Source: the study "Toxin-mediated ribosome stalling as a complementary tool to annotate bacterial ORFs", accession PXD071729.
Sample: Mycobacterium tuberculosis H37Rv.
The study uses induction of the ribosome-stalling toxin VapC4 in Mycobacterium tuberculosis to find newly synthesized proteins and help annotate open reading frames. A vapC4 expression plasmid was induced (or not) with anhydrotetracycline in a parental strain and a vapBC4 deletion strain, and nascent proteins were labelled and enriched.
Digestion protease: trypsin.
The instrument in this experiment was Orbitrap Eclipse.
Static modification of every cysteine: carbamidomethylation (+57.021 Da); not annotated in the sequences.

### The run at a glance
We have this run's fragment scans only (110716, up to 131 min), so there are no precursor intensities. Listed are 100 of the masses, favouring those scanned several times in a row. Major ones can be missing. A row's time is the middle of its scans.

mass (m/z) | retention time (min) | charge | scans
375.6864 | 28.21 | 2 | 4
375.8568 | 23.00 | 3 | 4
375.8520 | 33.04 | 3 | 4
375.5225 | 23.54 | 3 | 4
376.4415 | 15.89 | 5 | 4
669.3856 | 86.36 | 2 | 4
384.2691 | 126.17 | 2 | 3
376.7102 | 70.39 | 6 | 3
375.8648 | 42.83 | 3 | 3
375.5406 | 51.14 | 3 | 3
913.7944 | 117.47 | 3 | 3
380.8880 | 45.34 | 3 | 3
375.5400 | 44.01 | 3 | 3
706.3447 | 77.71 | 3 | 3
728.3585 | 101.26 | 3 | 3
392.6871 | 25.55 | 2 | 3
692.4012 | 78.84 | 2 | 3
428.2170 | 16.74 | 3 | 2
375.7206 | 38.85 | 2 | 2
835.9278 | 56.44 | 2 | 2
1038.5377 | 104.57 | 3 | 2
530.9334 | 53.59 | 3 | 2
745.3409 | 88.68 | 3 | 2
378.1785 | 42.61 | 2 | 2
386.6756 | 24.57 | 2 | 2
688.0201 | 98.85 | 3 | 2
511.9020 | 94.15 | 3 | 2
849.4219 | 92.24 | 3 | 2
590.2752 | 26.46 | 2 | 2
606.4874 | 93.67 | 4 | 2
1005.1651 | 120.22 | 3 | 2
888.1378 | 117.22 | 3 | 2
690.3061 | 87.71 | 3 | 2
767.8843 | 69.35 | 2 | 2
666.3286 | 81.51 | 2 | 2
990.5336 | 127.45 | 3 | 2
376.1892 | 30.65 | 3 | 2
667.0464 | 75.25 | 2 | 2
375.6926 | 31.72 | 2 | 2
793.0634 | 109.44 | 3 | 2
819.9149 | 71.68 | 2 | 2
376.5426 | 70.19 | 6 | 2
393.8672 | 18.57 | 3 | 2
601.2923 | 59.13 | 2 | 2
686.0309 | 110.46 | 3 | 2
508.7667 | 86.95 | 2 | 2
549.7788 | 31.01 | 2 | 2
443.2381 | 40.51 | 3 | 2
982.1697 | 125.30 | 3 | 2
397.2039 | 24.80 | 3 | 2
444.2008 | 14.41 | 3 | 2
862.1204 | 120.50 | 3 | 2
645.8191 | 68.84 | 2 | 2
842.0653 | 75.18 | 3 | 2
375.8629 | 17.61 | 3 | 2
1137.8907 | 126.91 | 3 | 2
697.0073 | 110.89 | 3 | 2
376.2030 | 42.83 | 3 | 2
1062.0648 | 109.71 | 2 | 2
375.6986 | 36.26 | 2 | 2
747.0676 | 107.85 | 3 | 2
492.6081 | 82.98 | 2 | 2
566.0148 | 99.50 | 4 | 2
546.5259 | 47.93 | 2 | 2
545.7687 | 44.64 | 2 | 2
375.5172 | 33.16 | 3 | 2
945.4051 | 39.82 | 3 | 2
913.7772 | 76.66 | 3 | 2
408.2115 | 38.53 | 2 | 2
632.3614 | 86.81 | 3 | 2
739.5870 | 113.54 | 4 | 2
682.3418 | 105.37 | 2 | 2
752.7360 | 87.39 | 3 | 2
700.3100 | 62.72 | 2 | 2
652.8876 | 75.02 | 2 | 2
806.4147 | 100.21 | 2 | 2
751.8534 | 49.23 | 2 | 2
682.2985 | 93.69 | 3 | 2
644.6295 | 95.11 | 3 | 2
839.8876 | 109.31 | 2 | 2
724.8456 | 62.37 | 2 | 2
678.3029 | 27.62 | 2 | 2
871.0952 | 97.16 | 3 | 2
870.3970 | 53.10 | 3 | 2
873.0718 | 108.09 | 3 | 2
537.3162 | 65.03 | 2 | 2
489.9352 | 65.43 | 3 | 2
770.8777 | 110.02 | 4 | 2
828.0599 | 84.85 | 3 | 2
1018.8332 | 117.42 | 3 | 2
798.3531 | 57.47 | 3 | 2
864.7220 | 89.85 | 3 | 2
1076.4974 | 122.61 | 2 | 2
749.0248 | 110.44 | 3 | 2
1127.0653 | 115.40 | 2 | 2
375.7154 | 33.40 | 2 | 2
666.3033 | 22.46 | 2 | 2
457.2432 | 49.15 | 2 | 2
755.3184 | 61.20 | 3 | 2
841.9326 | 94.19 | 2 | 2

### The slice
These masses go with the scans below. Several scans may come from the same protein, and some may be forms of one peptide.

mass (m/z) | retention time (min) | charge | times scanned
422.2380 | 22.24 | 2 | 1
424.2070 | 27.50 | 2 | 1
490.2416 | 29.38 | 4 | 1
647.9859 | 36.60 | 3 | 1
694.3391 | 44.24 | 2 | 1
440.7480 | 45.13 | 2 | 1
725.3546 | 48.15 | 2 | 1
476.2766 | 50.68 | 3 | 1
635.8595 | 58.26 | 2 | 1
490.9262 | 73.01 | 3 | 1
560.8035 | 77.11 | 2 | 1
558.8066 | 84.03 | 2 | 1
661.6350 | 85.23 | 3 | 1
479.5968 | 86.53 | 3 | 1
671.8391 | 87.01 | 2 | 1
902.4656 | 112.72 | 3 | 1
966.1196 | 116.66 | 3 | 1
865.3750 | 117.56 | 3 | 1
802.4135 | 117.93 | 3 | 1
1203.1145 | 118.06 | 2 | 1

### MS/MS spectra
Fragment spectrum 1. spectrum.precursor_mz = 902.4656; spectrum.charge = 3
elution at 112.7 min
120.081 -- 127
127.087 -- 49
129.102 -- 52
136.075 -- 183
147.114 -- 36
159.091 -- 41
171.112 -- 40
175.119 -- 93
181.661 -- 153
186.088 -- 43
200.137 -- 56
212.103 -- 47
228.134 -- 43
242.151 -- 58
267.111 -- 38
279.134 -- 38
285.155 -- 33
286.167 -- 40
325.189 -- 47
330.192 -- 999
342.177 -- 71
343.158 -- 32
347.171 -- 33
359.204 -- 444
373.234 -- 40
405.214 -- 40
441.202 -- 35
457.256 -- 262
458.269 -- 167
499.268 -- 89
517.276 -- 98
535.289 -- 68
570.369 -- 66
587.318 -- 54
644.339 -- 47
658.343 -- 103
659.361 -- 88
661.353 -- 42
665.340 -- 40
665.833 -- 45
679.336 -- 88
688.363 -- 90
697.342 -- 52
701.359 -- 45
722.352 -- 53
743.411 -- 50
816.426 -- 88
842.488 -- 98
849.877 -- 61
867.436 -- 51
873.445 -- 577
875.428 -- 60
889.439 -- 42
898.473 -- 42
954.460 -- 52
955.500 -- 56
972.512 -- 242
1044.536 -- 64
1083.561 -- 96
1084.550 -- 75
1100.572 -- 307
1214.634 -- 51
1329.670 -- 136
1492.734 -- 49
Leading candidate: KTVWEVVSDGLDYIQVGQTEVPSR
Confidence in the match: 99%
Source protein: Energy-dependent translational throttle protein EttA (ettA, P9WQK3)
Peak assignments: 136.08 immonium Y; 159.09 immonium W; 171.11 int(GL); 175.12 y1; 186.09 int(GQ); 228.13 int(QV); 242.15 int(IQ); 285.16 y5-H2O²⁺; 342.18 y3-NH3; 359.20 y3; 405.21 int(YIQ); 458.27 y4; 587.32 y5; 644.34 b5; 665.34 b12²⁺; 688.36 y6; 743.41 b6; 816.43 y7; 867.44 b15²⁺; 873.45 y8; 972.51 y9; 1044.54 b9; 1100.57 y10; 1214.63 b11; 1329.67 b12; 1492.73 b13

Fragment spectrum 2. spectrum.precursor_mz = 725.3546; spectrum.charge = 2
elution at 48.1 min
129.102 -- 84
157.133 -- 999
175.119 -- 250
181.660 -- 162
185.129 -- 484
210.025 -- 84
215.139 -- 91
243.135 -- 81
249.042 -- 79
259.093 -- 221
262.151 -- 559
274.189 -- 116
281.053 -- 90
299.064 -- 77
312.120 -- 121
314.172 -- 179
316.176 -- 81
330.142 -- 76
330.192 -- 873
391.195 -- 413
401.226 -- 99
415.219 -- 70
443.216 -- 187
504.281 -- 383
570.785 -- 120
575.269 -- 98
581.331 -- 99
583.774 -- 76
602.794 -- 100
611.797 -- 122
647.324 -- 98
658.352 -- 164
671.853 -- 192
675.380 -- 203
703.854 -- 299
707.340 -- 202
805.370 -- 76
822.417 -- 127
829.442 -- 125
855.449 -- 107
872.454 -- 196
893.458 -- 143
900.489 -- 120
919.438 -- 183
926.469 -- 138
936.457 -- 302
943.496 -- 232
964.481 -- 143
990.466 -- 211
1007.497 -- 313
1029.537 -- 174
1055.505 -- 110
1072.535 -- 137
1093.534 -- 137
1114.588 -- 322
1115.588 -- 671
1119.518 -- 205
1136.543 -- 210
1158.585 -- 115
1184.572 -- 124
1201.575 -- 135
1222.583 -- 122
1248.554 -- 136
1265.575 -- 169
Leading candidate: ALEEANM(ox)K(carb)LESR
Confidence in the match: 90%
Peak assignments: 157.13 a2; 175.12 y1; 185.13 b2; 215.14 int(LE-CO); 243.14 int(LE); 259.09 int(EE); 262.15 y2; 314.17 b3; 391.20 y3; 415.22 a4; 443.22 b4; 504.28 y4; 658.35 y5-NH3; 675.38 y5; 822.42 y6; 919.44 y7-NH3; 936.46 y7; 943.50 y8-CH4SO; 990.47 y8-NH3; 1007.50 y8; 1072.54 y9-CH4SO; 1119.52 y9-NH3; 1136.54 y9; 1248.55 y10-NH3; 1265.58 y10

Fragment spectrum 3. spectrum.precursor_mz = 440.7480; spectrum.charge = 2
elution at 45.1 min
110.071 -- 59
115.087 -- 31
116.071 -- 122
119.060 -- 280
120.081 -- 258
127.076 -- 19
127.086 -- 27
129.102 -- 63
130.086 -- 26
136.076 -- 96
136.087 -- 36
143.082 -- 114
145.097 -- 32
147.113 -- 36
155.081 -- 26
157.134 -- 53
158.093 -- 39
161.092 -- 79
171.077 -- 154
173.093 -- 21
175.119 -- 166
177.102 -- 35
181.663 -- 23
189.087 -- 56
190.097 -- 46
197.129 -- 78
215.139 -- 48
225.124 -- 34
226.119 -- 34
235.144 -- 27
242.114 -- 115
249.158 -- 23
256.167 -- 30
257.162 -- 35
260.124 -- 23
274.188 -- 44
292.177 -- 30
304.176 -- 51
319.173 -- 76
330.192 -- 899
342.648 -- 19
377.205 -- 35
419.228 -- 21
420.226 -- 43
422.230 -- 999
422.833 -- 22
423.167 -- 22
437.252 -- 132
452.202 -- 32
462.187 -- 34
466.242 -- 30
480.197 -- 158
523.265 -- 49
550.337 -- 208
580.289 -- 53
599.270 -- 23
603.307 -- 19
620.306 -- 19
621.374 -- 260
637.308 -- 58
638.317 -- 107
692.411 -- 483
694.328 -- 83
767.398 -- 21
Leading candidate: STAALYVR
Confidence in the match: 99%
Source protein: ESX-3 secretion system ATPase EccB3 (eccB3, P9WNR3)
Peak assignments: 136.08 immonium Y; 158.09 y1-NH3; 161.09 a2; 171.08 b2-H2O; 175.12 y1; 189.09 b2; 242.11 b3-H2O; 256.17 int(AAL); 257.16 y2-NH3; 260.12 b3; 274.19 y2; 419.23 int(AALY); 420.23 y3-NH3; 437.25 y3; 550.34 y4; 621.37 y5; 692.41 y6
Probable second peptide in the scan: HGGGGGGFGGGGFGSR, 3+, precursor 440.87. Ions: 319.17 y3; 466.24 y4; 480.20 b7; 523.27 y5; 580.29 y6; 637.31 y7; 694.33 y8

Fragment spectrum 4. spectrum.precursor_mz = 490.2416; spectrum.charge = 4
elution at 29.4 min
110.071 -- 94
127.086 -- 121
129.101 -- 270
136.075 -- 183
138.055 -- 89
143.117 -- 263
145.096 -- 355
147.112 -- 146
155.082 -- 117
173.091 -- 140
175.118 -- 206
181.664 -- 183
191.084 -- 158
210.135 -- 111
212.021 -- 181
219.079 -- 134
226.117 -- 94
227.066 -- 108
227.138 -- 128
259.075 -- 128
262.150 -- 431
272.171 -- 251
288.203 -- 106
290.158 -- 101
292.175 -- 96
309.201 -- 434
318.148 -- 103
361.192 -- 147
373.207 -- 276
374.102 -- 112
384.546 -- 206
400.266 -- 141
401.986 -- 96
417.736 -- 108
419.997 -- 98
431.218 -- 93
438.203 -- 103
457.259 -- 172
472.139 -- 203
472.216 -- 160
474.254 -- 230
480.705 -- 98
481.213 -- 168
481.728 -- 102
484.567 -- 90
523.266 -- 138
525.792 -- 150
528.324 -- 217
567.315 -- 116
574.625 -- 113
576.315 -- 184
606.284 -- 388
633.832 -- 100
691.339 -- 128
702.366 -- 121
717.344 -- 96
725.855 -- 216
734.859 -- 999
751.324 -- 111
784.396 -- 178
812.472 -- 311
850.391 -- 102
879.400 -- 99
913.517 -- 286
Leading candidate: TAM(ox)AVSDDTHTGGAVQKPR
Confidence in the match: 99%
Source protein: Probable conserved membrane protein (Rv0227c, P96409)
Peak assignments: 110.07 immonium H; 145.10 a2; 155.08 b2-H2O; 173.09 b2; 175.12 y1; 191.08 int(AM(ox)-CO); 219.08 int(AM(ox)); 272.17 y2; 318.15 int(M(ox)AV); 384.55 y11³⁺; 400.27 y3; 457.26 y9²⁺; 472.22 b5-H2O; 523.27 y15³⁺; 525.79 y10²⁺; 528.32 y4; 567.32 y11-H2O²⁺; 576.32 y11²⁺; 633.83 y12²⁺; 691.34 y13²⁺; 725.86 y14-H2O²⁺; 734.86 y14²⁺; 784.40 y15²⁺; 812.47 y8; 913.52 y9

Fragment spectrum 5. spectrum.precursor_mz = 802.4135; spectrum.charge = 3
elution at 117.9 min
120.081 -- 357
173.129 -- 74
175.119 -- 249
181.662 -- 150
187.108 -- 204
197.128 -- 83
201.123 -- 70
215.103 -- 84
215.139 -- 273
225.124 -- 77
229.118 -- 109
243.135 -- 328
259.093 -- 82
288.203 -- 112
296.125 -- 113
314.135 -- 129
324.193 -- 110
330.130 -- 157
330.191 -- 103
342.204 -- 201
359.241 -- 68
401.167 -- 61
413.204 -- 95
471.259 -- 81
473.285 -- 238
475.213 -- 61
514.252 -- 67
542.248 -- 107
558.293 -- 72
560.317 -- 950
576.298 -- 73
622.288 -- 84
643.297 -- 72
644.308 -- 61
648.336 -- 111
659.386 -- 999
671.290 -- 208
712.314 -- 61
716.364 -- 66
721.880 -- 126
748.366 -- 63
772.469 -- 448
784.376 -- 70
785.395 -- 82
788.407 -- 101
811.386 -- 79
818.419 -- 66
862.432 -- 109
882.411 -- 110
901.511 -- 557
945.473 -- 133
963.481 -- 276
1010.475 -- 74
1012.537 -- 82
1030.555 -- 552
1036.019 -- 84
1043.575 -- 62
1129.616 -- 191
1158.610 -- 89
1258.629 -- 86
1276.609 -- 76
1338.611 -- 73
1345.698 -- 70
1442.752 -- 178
Leading candidate: ELVFSSAQTPSEVEELVSNALR
Confidence in the match: 99%
Source protein: Conserved protein TB9.4 (TB9.4, Q6MWZ8)
Peak assignments: 120.08 immonium F; 175.12 y1; 187.11 int(VS); 201.12 int(EV-CO); 215.14 a2; 225.12 b2-H2O; 229.12 int(EV); 243.14 b2; 259.09 int(EE); 288.20 y2; 296.13 int(PSE-H2O); 314.14 int(PSE); 324.19 b3-H2O; 342.20 b3; 359.24 y3; 413.20 int(PSEV); 471.26 b4-H2O; 473.29 y4; 542.25 int(PSEVE); 558.29 b5-H2O; 560.32 y5; 576.30 b5; 659.39 y6; 671.29 int(PSEVEE); 716.36 b7-H2O; 721.88 y13²⁺; 772.47 y7; 862.43 b8; 901.51 y8; 945.47 b9-H2O; 963.48 b9; 1012.54 y9-H2O; 1030.56 y9; 1129.62 y10; 1276.61 b12; 1345.70 y12; 1442.75 y13

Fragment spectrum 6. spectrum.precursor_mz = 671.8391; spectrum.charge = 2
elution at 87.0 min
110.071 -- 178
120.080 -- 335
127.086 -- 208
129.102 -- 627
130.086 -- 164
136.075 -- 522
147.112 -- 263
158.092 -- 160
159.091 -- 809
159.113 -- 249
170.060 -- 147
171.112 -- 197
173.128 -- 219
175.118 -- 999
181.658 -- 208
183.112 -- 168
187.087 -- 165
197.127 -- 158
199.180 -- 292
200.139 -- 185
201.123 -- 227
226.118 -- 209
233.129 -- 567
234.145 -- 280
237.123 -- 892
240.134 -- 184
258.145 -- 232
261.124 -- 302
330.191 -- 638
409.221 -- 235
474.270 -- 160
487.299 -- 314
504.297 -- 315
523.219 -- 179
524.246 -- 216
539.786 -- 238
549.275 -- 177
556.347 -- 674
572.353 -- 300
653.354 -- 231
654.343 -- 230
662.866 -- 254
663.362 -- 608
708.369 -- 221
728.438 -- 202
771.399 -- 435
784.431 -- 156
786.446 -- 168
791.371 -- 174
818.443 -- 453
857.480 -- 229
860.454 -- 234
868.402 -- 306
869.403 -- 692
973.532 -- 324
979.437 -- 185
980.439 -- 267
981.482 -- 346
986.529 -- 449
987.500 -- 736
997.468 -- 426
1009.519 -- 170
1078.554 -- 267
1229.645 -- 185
Leading candidate: TYPYFDPIAQK
Confidence in the match: 98%
Source protein: Probable conserved membrane protein (Rv0227c, P96409)
Peak assignments: 120.08 immonium F; 129.10 y1-H2O; 130.09 y1-NH3; 136.08 immonium Y; 147.11 y1; 237.12 a2; 258.15 y2-NH3; 523.22 int(PYFD); 539.79 y9²⁺; 556.35 y5; 653.35 y6-H2O; 654.34 y6-NH3; 818.44 y7; 997.47 b8; 1078.55 y9

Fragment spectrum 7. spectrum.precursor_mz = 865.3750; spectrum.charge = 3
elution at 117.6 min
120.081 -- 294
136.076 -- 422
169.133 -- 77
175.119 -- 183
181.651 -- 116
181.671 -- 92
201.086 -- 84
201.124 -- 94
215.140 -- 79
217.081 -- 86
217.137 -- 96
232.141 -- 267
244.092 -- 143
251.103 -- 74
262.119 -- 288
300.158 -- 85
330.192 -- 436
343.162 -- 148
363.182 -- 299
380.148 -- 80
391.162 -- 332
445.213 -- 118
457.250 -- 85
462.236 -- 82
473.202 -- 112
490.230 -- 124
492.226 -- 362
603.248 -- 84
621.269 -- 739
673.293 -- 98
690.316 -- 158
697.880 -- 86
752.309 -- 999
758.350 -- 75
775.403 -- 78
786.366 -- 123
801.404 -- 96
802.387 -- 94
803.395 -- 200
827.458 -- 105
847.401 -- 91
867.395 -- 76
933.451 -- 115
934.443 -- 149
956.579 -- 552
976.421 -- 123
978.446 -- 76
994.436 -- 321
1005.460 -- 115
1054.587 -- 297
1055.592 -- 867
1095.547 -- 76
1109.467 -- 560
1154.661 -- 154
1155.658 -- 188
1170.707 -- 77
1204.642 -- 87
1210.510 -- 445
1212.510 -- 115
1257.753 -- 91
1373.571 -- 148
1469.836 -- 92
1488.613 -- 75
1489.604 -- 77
Leading candidate: FNEVAELMATDYTDELMEEMGR
Confidence in the match: 99%
Source protein: Energy-dependent translational throttle protein EttA (ettA, P9WQK3)
Peak assignments: 120.08 immonium F; 136.08 immonium Y; 175.12 y1; 201.09 int(AE); 217.08 int(TD); 232.14 y2; 244.09 int(NE); 262.12 b2; 300.16 int(EVA); 343.16 int(NEV); 363.18 y3; 380.15 int(TDY); 391.16 b3; 445.21 int(AELM); 462.24 a4; 473.20 b4-NH3; 490.23 b4; 492.23 y4; 621.27 y5; 673.29 b6-NH3; 690.32 b6; 752.31 y6; 775.40 a7; 786.37 b7-NH3; 803.40 b7; 934.44 b8; 976.42 y8-H2O; 994.44 y8; 1109.47 y9; 1210.51 y10; 1373.57 y11; 1488.61 y12; 1489.60 y12 13C

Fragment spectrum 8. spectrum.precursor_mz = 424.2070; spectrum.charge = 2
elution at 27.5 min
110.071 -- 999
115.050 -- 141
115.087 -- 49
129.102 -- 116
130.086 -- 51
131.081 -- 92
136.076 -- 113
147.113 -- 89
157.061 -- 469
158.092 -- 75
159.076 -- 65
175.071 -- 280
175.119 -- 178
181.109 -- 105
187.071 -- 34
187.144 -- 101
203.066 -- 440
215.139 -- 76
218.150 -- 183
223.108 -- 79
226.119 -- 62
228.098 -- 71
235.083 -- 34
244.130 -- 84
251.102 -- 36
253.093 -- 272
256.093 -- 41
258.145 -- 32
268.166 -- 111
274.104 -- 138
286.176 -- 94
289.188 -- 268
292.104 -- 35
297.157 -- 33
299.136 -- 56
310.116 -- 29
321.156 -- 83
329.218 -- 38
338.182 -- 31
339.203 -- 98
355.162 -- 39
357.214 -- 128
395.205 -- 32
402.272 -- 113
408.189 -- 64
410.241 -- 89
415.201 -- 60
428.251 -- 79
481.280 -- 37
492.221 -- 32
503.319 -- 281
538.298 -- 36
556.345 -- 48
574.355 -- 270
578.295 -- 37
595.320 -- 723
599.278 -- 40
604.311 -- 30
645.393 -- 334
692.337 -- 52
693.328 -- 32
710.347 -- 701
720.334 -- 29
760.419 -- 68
Leading candidate: HDGLSYR
Confidence in the match: 99%
Source protein: Probable conserved membrane protein (Rv0227c, P96409)
Peak assignments: 110.07 immonium H; 136.08 immonium Y; 158.09 y1-NH3; 175.12 y1; 223.11 int(SY-CO); 235.08 b2-H2O; 251.10 int(SY); 253.09 b2; 258.15 int(GLS); 292.10 b3-H2O; 310.12 b3; 321.16 y2-NH3; 338.18 y2; 408.19 y3-NH3; 415.20 parent-H2O²⁺; 492.22 b5-H2O; 538.30 y4; 578.30 y5-NH3; 595.32 y5; 692.34 y6-H2O; 710.35 y6
Probable second peptide in the scan: SDAATLAAK, 2+, precursor 424.23. Ions: 147.11 y1; 203.07 b2; 218.15 y2; 274.10 b3; 289.19 y3; 402.27 y4; 503.32 y5; 574.36 y6; 645.39 y7; 760.42 y8

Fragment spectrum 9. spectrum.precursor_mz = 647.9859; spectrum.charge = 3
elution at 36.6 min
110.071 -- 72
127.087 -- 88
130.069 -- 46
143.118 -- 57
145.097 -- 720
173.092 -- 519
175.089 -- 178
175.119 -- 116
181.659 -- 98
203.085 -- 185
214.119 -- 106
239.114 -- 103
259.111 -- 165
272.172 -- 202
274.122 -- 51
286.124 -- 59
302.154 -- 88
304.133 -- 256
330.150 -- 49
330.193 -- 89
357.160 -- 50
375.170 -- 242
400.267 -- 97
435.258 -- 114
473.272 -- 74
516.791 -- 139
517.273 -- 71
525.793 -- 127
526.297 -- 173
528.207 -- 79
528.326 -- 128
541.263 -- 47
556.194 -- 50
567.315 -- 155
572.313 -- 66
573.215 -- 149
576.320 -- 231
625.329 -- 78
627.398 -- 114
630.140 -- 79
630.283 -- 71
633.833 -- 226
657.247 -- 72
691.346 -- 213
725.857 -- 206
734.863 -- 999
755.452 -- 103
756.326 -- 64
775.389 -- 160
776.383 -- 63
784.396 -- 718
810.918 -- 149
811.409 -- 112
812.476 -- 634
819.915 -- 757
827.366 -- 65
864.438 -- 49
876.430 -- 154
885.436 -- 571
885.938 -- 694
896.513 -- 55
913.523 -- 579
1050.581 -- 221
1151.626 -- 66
Compared with scan 4, the neutral mass is about 16.00 Da lighter. Shared peaks include that scan's y8, y9, y10²⁺, y11²⁺, y12²⁺, y13²⁺, y14²⁺ and y15²⁺.
Leading candidate: TAMAVSDDTHTGGAVQKPR
Confidence in the match: 99%
Source protein: Probable conserved membrane protein (Rv0227c, P96409)
Peak assignments: 110.07 immonium H; 145.10 a2; 173.09 b2; 175.09 int(AM-CO); 175.12 y1; 203.09 int(AM); 239.11 int(TH); 272.17 y2; 274.12 int(AMA); 286.12 b3-H2O; 302.15 int(MAV); 304.13 b3; 357.16 b4-H2O; 375.17 b4; 400.27 y3; 516.79 y10-H2O²⁺; 525.79 y10²⁺; 528.33 y4; 567.32 y11-H2O²⁺; 576.32 y11²⁺; 627.40 y5; 633.83 y12²⁺; 691.35 y13²⁺; 725.86 y14-H2O²⁺; 734.86 y14²⁺; 755.45 y7; 775.39 y15-H2O²⁺; 784.40 y15²⁺; 811.41 y16-NH3²⁺; 812.48 y8; 819.92 y16²⁺; 876.43 y17-H2O²⁺; 885.44 y17²⁺; 885.94 y17²⁺ 13C; 913.52 y9; 1050.58 y10; 1151.63 y11

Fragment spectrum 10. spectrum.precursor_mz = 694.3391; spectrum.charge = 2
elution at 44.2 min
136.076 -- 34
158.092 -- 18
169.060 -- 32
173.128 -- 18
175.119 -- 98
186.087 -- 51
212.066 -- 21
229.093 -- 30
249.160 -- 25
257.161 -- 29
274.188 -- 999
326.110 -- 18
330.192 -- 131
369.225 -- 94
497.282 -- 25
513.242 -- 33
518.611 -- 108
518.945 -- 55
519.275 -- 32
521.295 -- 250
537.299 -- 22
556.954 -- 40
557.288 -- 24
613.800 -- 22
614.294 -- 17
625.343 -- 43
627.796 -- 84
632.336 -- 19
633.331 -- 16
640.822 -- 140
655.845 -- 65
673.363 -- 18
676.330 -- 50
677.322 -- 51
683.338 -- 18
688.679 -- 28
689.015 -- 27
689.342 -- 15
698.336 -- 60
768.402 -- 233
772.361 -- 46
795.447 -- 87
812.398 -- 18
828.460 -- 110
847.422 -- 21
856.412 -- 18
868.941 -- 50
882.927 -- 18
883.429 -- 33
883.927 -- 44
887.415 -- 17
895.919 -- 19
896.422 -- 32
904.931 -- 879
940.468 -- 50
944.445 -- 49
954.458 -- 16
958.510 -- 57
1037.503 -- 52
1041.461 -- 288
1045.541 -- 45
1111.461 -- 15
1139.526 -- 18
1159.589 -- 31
Leading candidate: NNNSYGLQQPPR
Confidence in the match: 90%
Source protein: ESX-3 secretion system ATPase EccB3 (eccB3, P9WNR3)
Peak assignments: 136.08 immonium Y; 158.09 y1-NH3; 175.12 y1; 212.07 b2-NH3; 229.09 b2; 326.11 b3-NH3; 369.23 y3; 497.28 y4; 625.34 y5; 795.45 y7; 958.51 y8; 1045.54 y9; 1159.59 y10

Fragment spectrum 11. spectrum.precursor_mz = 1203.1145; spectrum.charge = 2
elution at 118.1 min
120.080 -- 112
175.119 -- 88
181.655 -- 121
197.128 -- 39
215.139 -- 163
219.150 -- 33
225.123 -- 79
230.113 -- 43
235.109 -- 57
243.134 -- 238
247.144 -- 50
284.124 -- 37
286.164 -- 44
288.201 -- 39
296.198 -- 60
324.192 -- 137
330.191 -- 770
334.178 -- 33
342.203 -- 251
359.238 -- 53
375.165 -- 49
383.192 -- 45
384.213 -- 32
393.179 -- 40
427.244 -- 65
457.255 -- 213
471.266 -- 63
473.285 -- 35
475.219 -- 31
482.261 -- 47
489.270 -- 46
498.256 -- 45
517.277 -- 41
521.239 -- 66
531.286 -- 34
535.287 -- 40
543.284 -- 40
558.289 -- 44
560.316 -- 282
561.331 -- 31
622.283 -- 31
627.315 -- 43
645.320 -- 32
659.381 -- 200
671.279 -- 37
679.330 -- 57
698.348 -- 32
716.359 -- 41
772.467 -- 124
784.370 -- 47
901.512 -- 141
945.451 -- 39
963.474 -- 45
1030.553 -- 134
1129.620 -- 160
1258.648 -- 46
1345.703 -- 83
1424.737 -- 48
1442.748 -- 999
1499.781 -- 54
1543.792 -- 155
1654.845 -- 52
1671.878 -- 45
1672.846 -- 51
The same neutral mass as scan 5, at another charge and at about the same time. Recurring here: that scan's y5, y6, y7, y8, y9, y10, y12 and y13.
Leading candidate: ELVFSSAQTPSEVEELVSNALR
Confidence in the match: 99%
Source protein: Conserved protein TB9.4 (TB9.4, Q6MWZ8)
Peak assignments: 120.08 immonium F; 175.12 y1; 215.14 a2; 219.15 int(VF-CO); 225.12 b2-H2O; 230.11 int(QT); 235.11 int(FS); 243.13 b2; 247.14 int(VF); 288.20 y2; 324.19 b3-H2O; 334.18 int(VFS); 342.20 b3; 359.24 y3; 393.18 int(FSSA); 471.27 b4-H2O; 473.29 y4; 489.27 b4; 543.28 y5-NH3; 558.29 b5-H2O; 560.32 y5; 645.32 b6-H2O; 659.38 y6; 716.36 b7-H2O; 772.47 y7; 901.51 y8; 963.47 b9; 1030.55 y9; 1129.62 y10; 1258.65 y11; 1345.70 y12; 1424.74 y13-H2O; 1442.75 y13; 1543.79 y14; 1654.85 y15-NH3

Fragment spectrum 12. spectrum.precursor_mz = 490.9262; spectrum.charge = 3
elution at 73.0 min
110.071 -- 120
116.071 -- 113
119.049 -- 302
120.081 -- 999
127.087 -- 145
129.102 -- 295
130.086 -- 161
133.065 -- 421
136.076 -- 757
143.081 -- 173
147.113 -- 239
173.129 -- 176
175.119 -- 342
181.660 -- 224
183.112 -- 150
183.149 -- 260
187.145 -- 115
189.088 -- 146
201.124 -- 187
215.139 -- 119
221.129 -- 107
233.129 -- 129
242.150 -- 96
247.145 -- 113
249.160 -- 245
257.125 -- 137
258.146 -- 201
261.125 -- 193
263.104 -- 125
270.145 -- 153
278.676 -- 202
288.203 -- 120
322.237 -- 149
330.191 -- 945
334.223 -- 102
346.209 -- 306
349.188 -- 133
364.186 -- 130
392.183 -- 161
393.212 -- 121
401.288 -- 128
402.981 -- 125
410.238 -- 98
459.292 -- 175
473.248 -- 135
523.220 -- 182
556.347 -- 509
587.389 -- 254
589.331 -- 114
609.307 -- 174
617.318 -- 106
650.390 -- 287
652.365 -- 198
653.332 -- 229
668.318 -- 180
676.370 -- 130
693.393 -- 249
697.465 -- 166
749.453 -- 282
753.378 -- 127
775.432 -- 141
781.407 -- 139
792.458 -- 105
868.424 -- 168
Leading candidate: KTYPYFDPIAQK
Confidence in the match: 99%
Source protein: Probable conserved membrane protein (Rv0227c, P96409)
Peak assignments: 120.08 immonium F; 129.10 y1-H2O; 130.09 y1-NH3; 136.08 immonium Y; 147.11 y1; 258.15 y2-NH3; 278.68 y5²⁺; 346.21 y3; 393.21 b3; 410.24 int(PIAQ); 459.29 y4; 523.22 int(PYFD); 556.35 y5; 653.33 b5

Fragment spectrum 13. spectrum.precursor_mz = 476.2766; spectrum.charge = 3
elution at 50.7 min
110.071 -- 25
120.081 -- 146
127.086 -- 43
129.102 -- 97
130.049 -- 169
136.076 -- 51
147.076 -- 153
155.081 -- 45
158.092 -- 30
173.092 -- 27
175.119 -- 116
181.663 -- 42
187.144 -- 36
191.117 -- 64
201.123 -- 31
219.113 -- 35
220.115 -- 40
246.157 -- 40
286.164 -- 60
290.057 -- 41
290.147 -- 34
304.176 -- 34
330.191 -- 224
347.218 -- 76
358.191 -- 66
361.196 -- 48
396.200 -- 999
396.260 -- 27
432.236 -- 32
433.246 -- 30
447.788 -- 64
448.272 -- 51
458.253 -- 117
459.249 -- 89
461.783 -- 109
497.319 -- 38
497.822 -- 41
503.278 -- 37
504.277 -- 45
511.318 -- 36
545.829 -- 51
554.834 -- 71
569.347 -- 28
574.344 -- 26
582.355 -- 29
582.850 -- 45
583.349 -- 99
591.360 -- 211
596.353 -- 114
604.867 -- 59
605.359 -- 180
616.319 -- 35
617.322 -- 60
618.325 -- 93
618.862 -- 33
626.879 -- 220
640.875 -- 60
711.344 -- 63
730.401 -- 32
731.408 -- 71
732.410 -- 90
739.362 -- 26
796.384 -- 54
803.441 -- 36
Leading candidate: RGVGVRPSLVSTAQ
Confidence in the match: 90%
Source protein: Uncharacterized protein Rv2386A/RVBD_2386A (Rv2386A, I6YD99)
Peak assignments: 130.05 y1-NH3; 147.08 y1; 461.78 b9²⁺; 511.32 b10²⁺; 545.83 b11-H2O²⁺; 554.83 b11²⁺; 596.35 b12-H2O²⁺; 605.36 b12²⁺; 640.88 b13²⁺

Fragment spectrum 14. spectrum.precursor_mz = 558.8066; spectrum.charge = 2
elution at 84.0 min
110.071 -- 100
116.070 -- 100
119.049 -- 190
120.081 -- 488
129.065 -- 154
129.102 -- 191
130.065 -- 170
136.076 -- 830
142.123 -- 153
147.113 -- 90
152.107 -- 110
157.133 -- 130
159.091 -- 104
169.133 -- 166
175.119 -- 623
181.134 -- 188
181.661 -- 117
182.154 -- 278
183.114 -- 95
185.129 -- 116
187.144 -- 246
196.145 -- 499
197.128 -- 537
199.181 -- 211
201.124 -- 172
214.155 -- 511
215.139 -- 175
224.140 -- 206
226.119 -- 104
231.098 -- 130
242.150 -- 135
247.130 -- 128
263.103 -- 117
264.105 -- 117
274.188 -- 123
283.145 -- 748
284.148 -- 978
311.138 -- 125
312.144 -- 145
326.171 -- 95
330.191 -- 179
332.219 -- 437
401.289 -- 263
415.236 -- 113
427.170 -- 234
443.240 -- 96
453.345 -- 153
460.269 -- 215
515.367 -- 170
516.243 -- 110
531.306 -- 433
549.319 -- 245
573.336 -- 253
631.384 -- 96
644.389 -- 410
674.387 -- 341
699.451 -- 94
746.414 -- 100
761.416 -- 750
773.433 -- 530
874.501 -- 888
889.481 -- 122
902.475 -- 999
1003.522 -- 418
Leading candidate: LTEELAWVR
Confidence in the match: 99%
Source protein: Energy-dependent translational throttle protein EttA (ettA, P9WQK3)
Peak assignments: 159.09 immonium W; 175.12 y1; 187.14 a2; 197.13 b2-H2O; 215.14 b2; 274.19 y2; 326.17 b3-H2O; 443.24 y3-NH3; 460.27 y3; 531.31 y4; 644.39 y5; 773.43 y6; 902.48 y7; 1003.52 y8
Probable second peptide in the scan: QILSTGDLLR, 2+, precursor 558.32. Ions: 242.15 b2; 401.29 y3; 573.34 y5; 674.39 y6; 761.42 y7; 874.50 y8

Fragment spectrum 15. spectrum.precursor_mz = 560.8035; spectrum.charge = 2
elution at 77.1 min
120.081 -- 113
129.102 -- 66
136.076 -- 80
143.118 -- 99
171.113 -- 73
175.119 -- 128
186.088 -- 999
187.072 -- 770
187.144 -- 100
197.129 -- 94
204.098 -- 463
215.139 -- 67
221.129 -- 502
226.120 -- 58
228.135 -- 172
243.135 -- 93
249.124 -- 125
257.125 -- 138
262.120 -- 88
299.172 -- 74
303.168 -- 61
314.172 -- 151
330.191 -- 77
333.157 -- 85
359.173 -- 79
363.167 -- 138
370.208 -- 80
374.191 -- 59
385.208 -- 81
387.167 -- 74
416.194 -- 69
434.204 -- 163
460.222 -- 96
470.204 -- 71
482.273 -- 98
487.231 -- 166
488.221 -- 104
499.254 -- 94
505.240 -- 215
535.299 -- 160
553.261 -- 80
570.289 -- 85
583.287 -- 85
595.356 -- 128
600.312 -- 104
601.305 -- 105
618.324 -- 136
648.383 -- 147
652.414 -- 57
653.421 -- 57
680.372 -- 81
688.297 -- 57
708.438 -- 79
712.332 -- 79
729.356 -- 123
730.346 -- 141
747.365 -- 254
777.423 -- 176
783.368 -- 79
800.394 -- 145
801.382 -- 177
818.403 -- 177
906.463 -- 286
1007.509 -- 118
Leading candidate: LTEELAW(kyn)VR
Confidence in the match: 40%
Source protein: Energy-dependent translational throttle protein EttA (ettA, P9WQK3), if the peptide is right
Peak assignments: 175.12 y1; 187.14 a2; 197.13 b2-H2O; 215.14 b2; 535.30 y4; 648.38 y5; 777.42 y6; 906.46 y7; 1007.51 y8

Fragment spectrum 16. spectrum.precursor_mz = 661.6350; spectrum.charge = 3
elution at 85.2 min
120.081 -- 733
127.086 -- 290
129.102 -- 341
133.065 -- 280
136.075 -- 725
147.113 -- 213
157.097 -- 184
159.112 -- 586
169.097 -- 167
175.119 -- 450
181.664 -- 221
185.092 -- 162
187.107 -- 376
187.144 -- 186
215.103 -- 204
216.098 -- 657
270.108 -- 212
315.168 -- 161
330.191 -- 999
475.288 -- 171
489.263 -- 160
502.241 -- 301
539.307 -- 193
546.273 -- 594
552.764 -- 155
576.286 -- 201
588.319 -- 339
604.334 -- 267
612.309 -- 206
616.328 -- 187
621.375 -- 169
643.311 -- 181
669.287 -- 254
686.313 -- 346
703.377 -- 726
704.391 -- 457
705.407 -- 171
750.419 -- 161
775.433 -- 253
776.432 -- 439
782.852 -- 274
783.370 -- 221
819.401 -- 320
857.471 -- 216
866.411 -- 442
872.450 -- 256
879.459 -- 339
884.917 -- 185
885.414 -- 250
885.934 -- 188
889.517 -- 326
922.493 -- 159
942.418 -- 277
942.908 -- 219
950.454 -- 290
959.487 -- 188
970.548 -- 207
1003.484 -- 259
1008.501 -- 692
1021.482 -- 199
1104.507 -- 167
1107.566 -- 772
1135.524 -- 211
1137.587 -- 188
Leading candidate: VDGFEETTTHYSPSAWR
Confidence in the match: 99%
Source protein: Uncharacterized protein Rv2386A/RVBD_2386A (Rv2386A, I6YD99)
Peak assignments: 120.08 immonium F; 136.08 immonium Y; 175.12 y1; 187.11 a2; 215.10 b2; 502.24 y8²⁺; 552.76 y9²⁺; 616.33 y5; 686.31 y6-NH3; 782.85 y13²⁺; 866.41 y7; 884.92 y15²⁺; 885.41 y15²⁺ 13C; 942.42 y16²⁺; 1003.48 y8; 1104.51 y9

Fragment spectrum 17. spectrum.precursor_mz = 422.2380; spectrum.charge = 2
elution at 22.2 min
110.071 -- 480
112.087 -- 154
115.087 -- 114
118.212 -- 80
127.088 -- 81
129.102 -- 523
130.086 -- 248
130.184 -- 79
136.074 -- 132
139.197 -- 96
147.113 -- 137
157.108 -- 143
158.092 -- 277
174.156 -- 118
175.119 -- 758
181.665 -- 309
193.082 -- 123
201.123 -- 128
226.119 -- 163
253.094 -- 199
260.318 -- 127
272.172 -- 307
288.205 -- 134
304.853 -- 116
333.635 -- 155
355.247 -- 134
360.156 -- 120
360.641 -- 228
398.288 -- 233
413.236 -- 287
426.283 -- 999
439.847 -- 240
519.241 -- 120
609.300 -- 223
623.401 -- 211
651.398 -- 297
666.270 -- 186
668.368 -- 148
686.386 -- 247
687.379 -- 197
Leading candidate: RVVAPQSS
Confidence in the match: 90%
Source protein: Uncharacterized protein Rv2197c (Rv2197c, P9WLI9)
Peak assignments: 112.09 immonium R-NH3; 193.08 y2; 355.25 b3; 398.29 a4; 413.24 parent-H2O²⁺; 426.28 b4; 623.40 a6; 651.40 b6; 687.38 y7

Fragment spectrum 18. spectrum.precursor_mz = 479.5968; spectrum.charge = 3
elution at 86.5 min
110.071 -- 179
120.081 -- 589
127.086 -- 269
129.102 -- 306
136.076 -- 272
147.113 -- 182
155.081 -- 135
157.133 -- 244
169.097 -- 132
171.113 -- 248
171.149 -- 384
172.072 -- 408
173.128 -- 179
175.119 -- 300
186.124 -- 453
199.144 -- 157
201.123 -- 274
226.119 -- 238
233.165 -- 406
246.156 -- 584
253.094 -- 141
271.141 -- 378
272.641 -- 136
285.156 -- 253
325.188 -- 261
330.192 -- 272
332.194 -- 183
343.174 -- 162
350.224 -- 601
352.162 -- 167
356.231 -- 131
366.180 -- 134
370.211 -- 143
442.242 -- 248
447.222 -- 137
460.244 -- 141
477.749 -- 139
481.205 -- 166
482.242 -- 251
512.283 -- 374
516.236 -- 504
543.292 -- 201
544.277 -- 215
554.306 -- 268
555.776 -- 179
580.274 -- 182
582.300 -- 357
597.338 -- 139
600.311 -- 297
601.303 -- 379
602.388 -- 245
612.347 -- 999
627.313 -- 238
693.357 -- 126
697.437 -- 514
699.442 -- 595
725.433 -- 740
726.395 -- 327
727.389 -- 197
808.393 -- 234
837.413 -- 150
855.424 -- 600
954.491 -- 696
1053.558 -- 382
Leading candidate: LGNVVVEVDHLDK
Confidence in the match: 99%
Source protein: Energy-dependent translational throttle protein EttA (ettA, P9WQK3)
Peak assignments: 110.07 immonium H; 129.10 y1-H2O; 147.11 y1; 171.11 b2; 285.16 b3; 477.75 y8²⁺; 512.28 y4; 627.31 y5; 837.41 y7-H2O; 855.42 y7; 954.49 y8; 1053.56 y9

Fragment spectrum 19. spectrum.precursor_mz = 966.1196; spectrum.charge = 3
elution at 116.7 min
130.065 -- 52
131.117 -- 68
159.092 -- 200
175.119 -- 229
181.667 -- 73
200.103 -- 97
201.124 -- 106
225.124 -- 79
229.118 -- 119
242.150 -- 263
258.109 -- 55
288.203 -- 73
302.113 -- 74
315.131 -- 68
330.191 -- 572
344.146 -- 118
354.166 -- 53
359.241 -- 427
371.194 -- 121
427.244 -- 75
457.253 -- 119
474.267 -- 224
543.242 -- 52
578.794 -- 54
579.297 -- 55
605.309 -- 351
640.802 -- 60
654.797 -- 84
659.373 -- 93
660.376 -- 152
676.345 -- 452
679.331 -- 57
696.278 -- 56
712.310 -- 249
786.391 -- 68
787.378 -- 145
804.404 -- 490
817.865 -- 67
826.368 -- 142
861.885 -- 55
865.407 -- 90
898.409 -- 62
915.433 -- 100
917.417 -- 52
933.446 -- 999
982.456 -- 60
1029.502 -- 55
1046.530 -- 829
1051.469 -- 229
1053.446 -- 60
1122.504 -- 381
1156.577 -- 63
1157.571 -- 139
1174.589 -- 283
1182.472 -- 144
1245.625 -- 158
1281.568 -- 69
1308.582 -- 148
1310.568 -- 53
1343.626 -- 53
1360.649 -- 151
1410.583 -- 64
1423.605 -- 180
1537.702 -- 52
Leading candidate: LQEELDHADAWDLDAQLEQAMDALR
Confidence in the match: 99%
Source protein: Energy-dependent translational throttle protein EttA (ettA, P9WQK3)
Peak assignments: 159.09 immonium W; 175.12 y1; 200.10 int(AQ); 201.12 int(LD-CO); 225.12 b2-NH3; 229.12 int(LD); 242.15 b2; 258.11 int(QE); 288.20 y2; 302.11 int(WD); 315.13 int(DAQ); 344.15 int(DLD); 354.17 b3-NH3; 359.24 y3; 371.19 b3; 474.27 y4; 578.79 y10-H2O²⁺; 579.30 y10-H2O²⁺ 13C; 605.31 y5; 654.80 b11²⁺; 676.35 y6; 712.31 b12²⁺; 786.39 y7-H2O; 787.38 y7-NH3; 804.40 y7; 826.37 b14²⁺; 861.89 b15²⁺; 865.41 b7; 915.43 y8-H2O; 933.45 y8; 982.46 b17²⁺; 1029.50 y9-NH3; 1046.53 y9; 1051.47 b9; 1122.50 b10; 1156.58 y10-H2O; 1157.57 y10-NH3; 1174.59 y10; 1245.63 y11; 1308.58 b11; 1343.63 y12-NH3; 1360.65 y12; 1423.61 b12

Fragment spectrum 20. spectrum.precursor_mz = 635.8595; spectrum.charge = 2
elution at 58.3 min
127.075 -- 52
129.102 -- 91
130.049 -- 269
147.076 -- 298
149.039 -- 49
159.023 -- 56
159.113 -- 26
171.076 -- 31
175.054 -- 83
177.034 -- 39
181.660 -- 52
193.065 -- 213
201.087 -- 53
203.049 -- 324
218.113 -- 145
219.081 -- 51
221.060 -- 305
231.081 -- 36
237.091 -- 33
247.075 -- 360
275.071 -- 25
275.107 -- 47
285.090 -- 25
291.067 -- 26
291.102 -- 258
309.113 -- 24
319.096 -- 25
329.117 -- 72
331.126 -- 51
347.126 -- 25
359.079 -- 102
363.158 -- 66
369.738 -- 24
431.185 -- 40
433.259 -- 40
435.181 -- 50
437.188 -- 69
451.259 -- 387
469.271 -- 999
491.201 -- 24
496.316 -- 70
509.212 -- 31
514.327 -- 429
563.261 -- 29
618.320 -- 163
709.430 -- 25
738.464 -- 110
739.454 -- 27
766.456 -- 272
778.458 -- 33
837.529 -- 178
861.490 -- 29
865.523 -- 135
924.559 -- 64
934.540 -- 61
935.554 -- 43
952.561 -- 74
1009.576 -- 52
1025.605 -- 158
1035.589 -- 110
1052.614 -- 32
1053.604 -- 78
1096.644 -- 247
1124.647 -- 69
Leading candidate: GVGVRPSLVSTAQ
Confidence in the match: 90%
Source protein: Uncharacterized protein Rv2386A/RVBD_2386A (Rv2386A, I6YD99)
Peak assignments: 129.10 a2; 130.05 y1-NH3; 147.08 y1; 201.09 y2-NH3; 218.11 y2; 738.46 a8; 766.46 b8; 837.53 a9; 865.52 b9; 924.56 a10; 934.54 b10-H2O; 952.56 b10; 1025.61 a11; 1035.59 b11-H2O; 1053.60 b11; 1096.64 a12; 1124.65 b12

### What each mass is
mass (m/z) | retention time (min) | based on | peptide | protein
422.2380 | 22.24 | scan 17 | RVVAPQSS | Rv2197c
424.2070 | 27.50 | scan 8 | HDGLSYR | Probable conserved membrane protein (P96409)
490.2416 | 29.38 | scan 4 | TAM(ox)AVSDDTHTGGAVQKPR | Probable conserved membrane protein (P96409)
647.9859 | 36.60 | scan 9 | TAMAVSDDTHTGGAVQKPR | Probable conserved membrane protein (P96409)
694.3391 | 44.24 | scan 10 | NNNSYGLQQPPR | eccB3
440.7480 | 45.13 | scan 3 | STAALYVR | eccB3
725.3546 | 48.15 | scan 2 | ALEEANM(ox)K(carb)LESR | -
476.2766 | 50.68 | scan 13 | RGVGVRPSLVSTAQ | Rv2386A
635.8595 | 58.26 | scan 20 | GVGVRPSLVSTAQ | Rv2386A
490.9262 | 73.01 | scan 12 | KTYPYFDPIAQK | Probable conserved membrane protein (P96409)
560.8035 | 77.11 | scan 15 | LTEELAW(kyn)VR (only a guess) | ettA, if the peptide is right
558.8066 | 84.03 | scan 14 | LTEELAWVR | ettA
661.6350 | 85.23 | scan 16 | VDGFEETTTHYSPSAWR | Rv2386A
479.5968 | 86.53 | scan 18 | LGNVVVEVDHLDK | ettA
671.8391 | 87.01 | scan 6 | TYPYFDPIAQK | Probable conserved membrane protein (P96409)
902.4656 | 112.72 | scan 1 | KTVWEVVSDGLDYIQVGQTEVPSR | ettA
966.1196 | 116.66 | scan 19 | LQEELDHADAWDLDAQLEQAMDALR | ettA
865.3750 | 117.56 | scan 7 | FNEVAELMATDYTDELMEEMGR | ettA
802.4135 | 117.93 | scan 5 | ELVFSSAQTPSEVEELVSNALR | TB9.4
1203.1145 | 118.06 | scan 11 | ELVFSSAQTPSEVEELVSNALR | TB9.4

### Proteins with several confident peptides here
- Scans 1, 7, 14, 18 and 19: 5 peptides of Energy-dependent translational throttle protein EttA (ettA, P9WQK3). These scans cover residues 103-149, 266-274, 317-329 and 400-423 of its 558 residues. Scan 15 may belong here too.
- Scans 3 and 10: 2 peptides of ESX-3 secretion system ATPase EccB3 (eccB3, P9WNR3). These scans cover residues 111-118 and 339-350 of its 538 residues.
- Scans 4, 6, 8, 9 and 12: 4 peptides of Probable conserved membrane protein (Rv0227c, P96409). These scans cover residues 119-137, 152-158 and 166-177 of its 421 residues.
- Scans 13, 16 and 20: 3 peptides of Uncharacterized protein Rv2386A/RVBD_2386A (Rv2386A, I6YD99). These scans cover residues 33-49 and 56-69 of its 69 residues.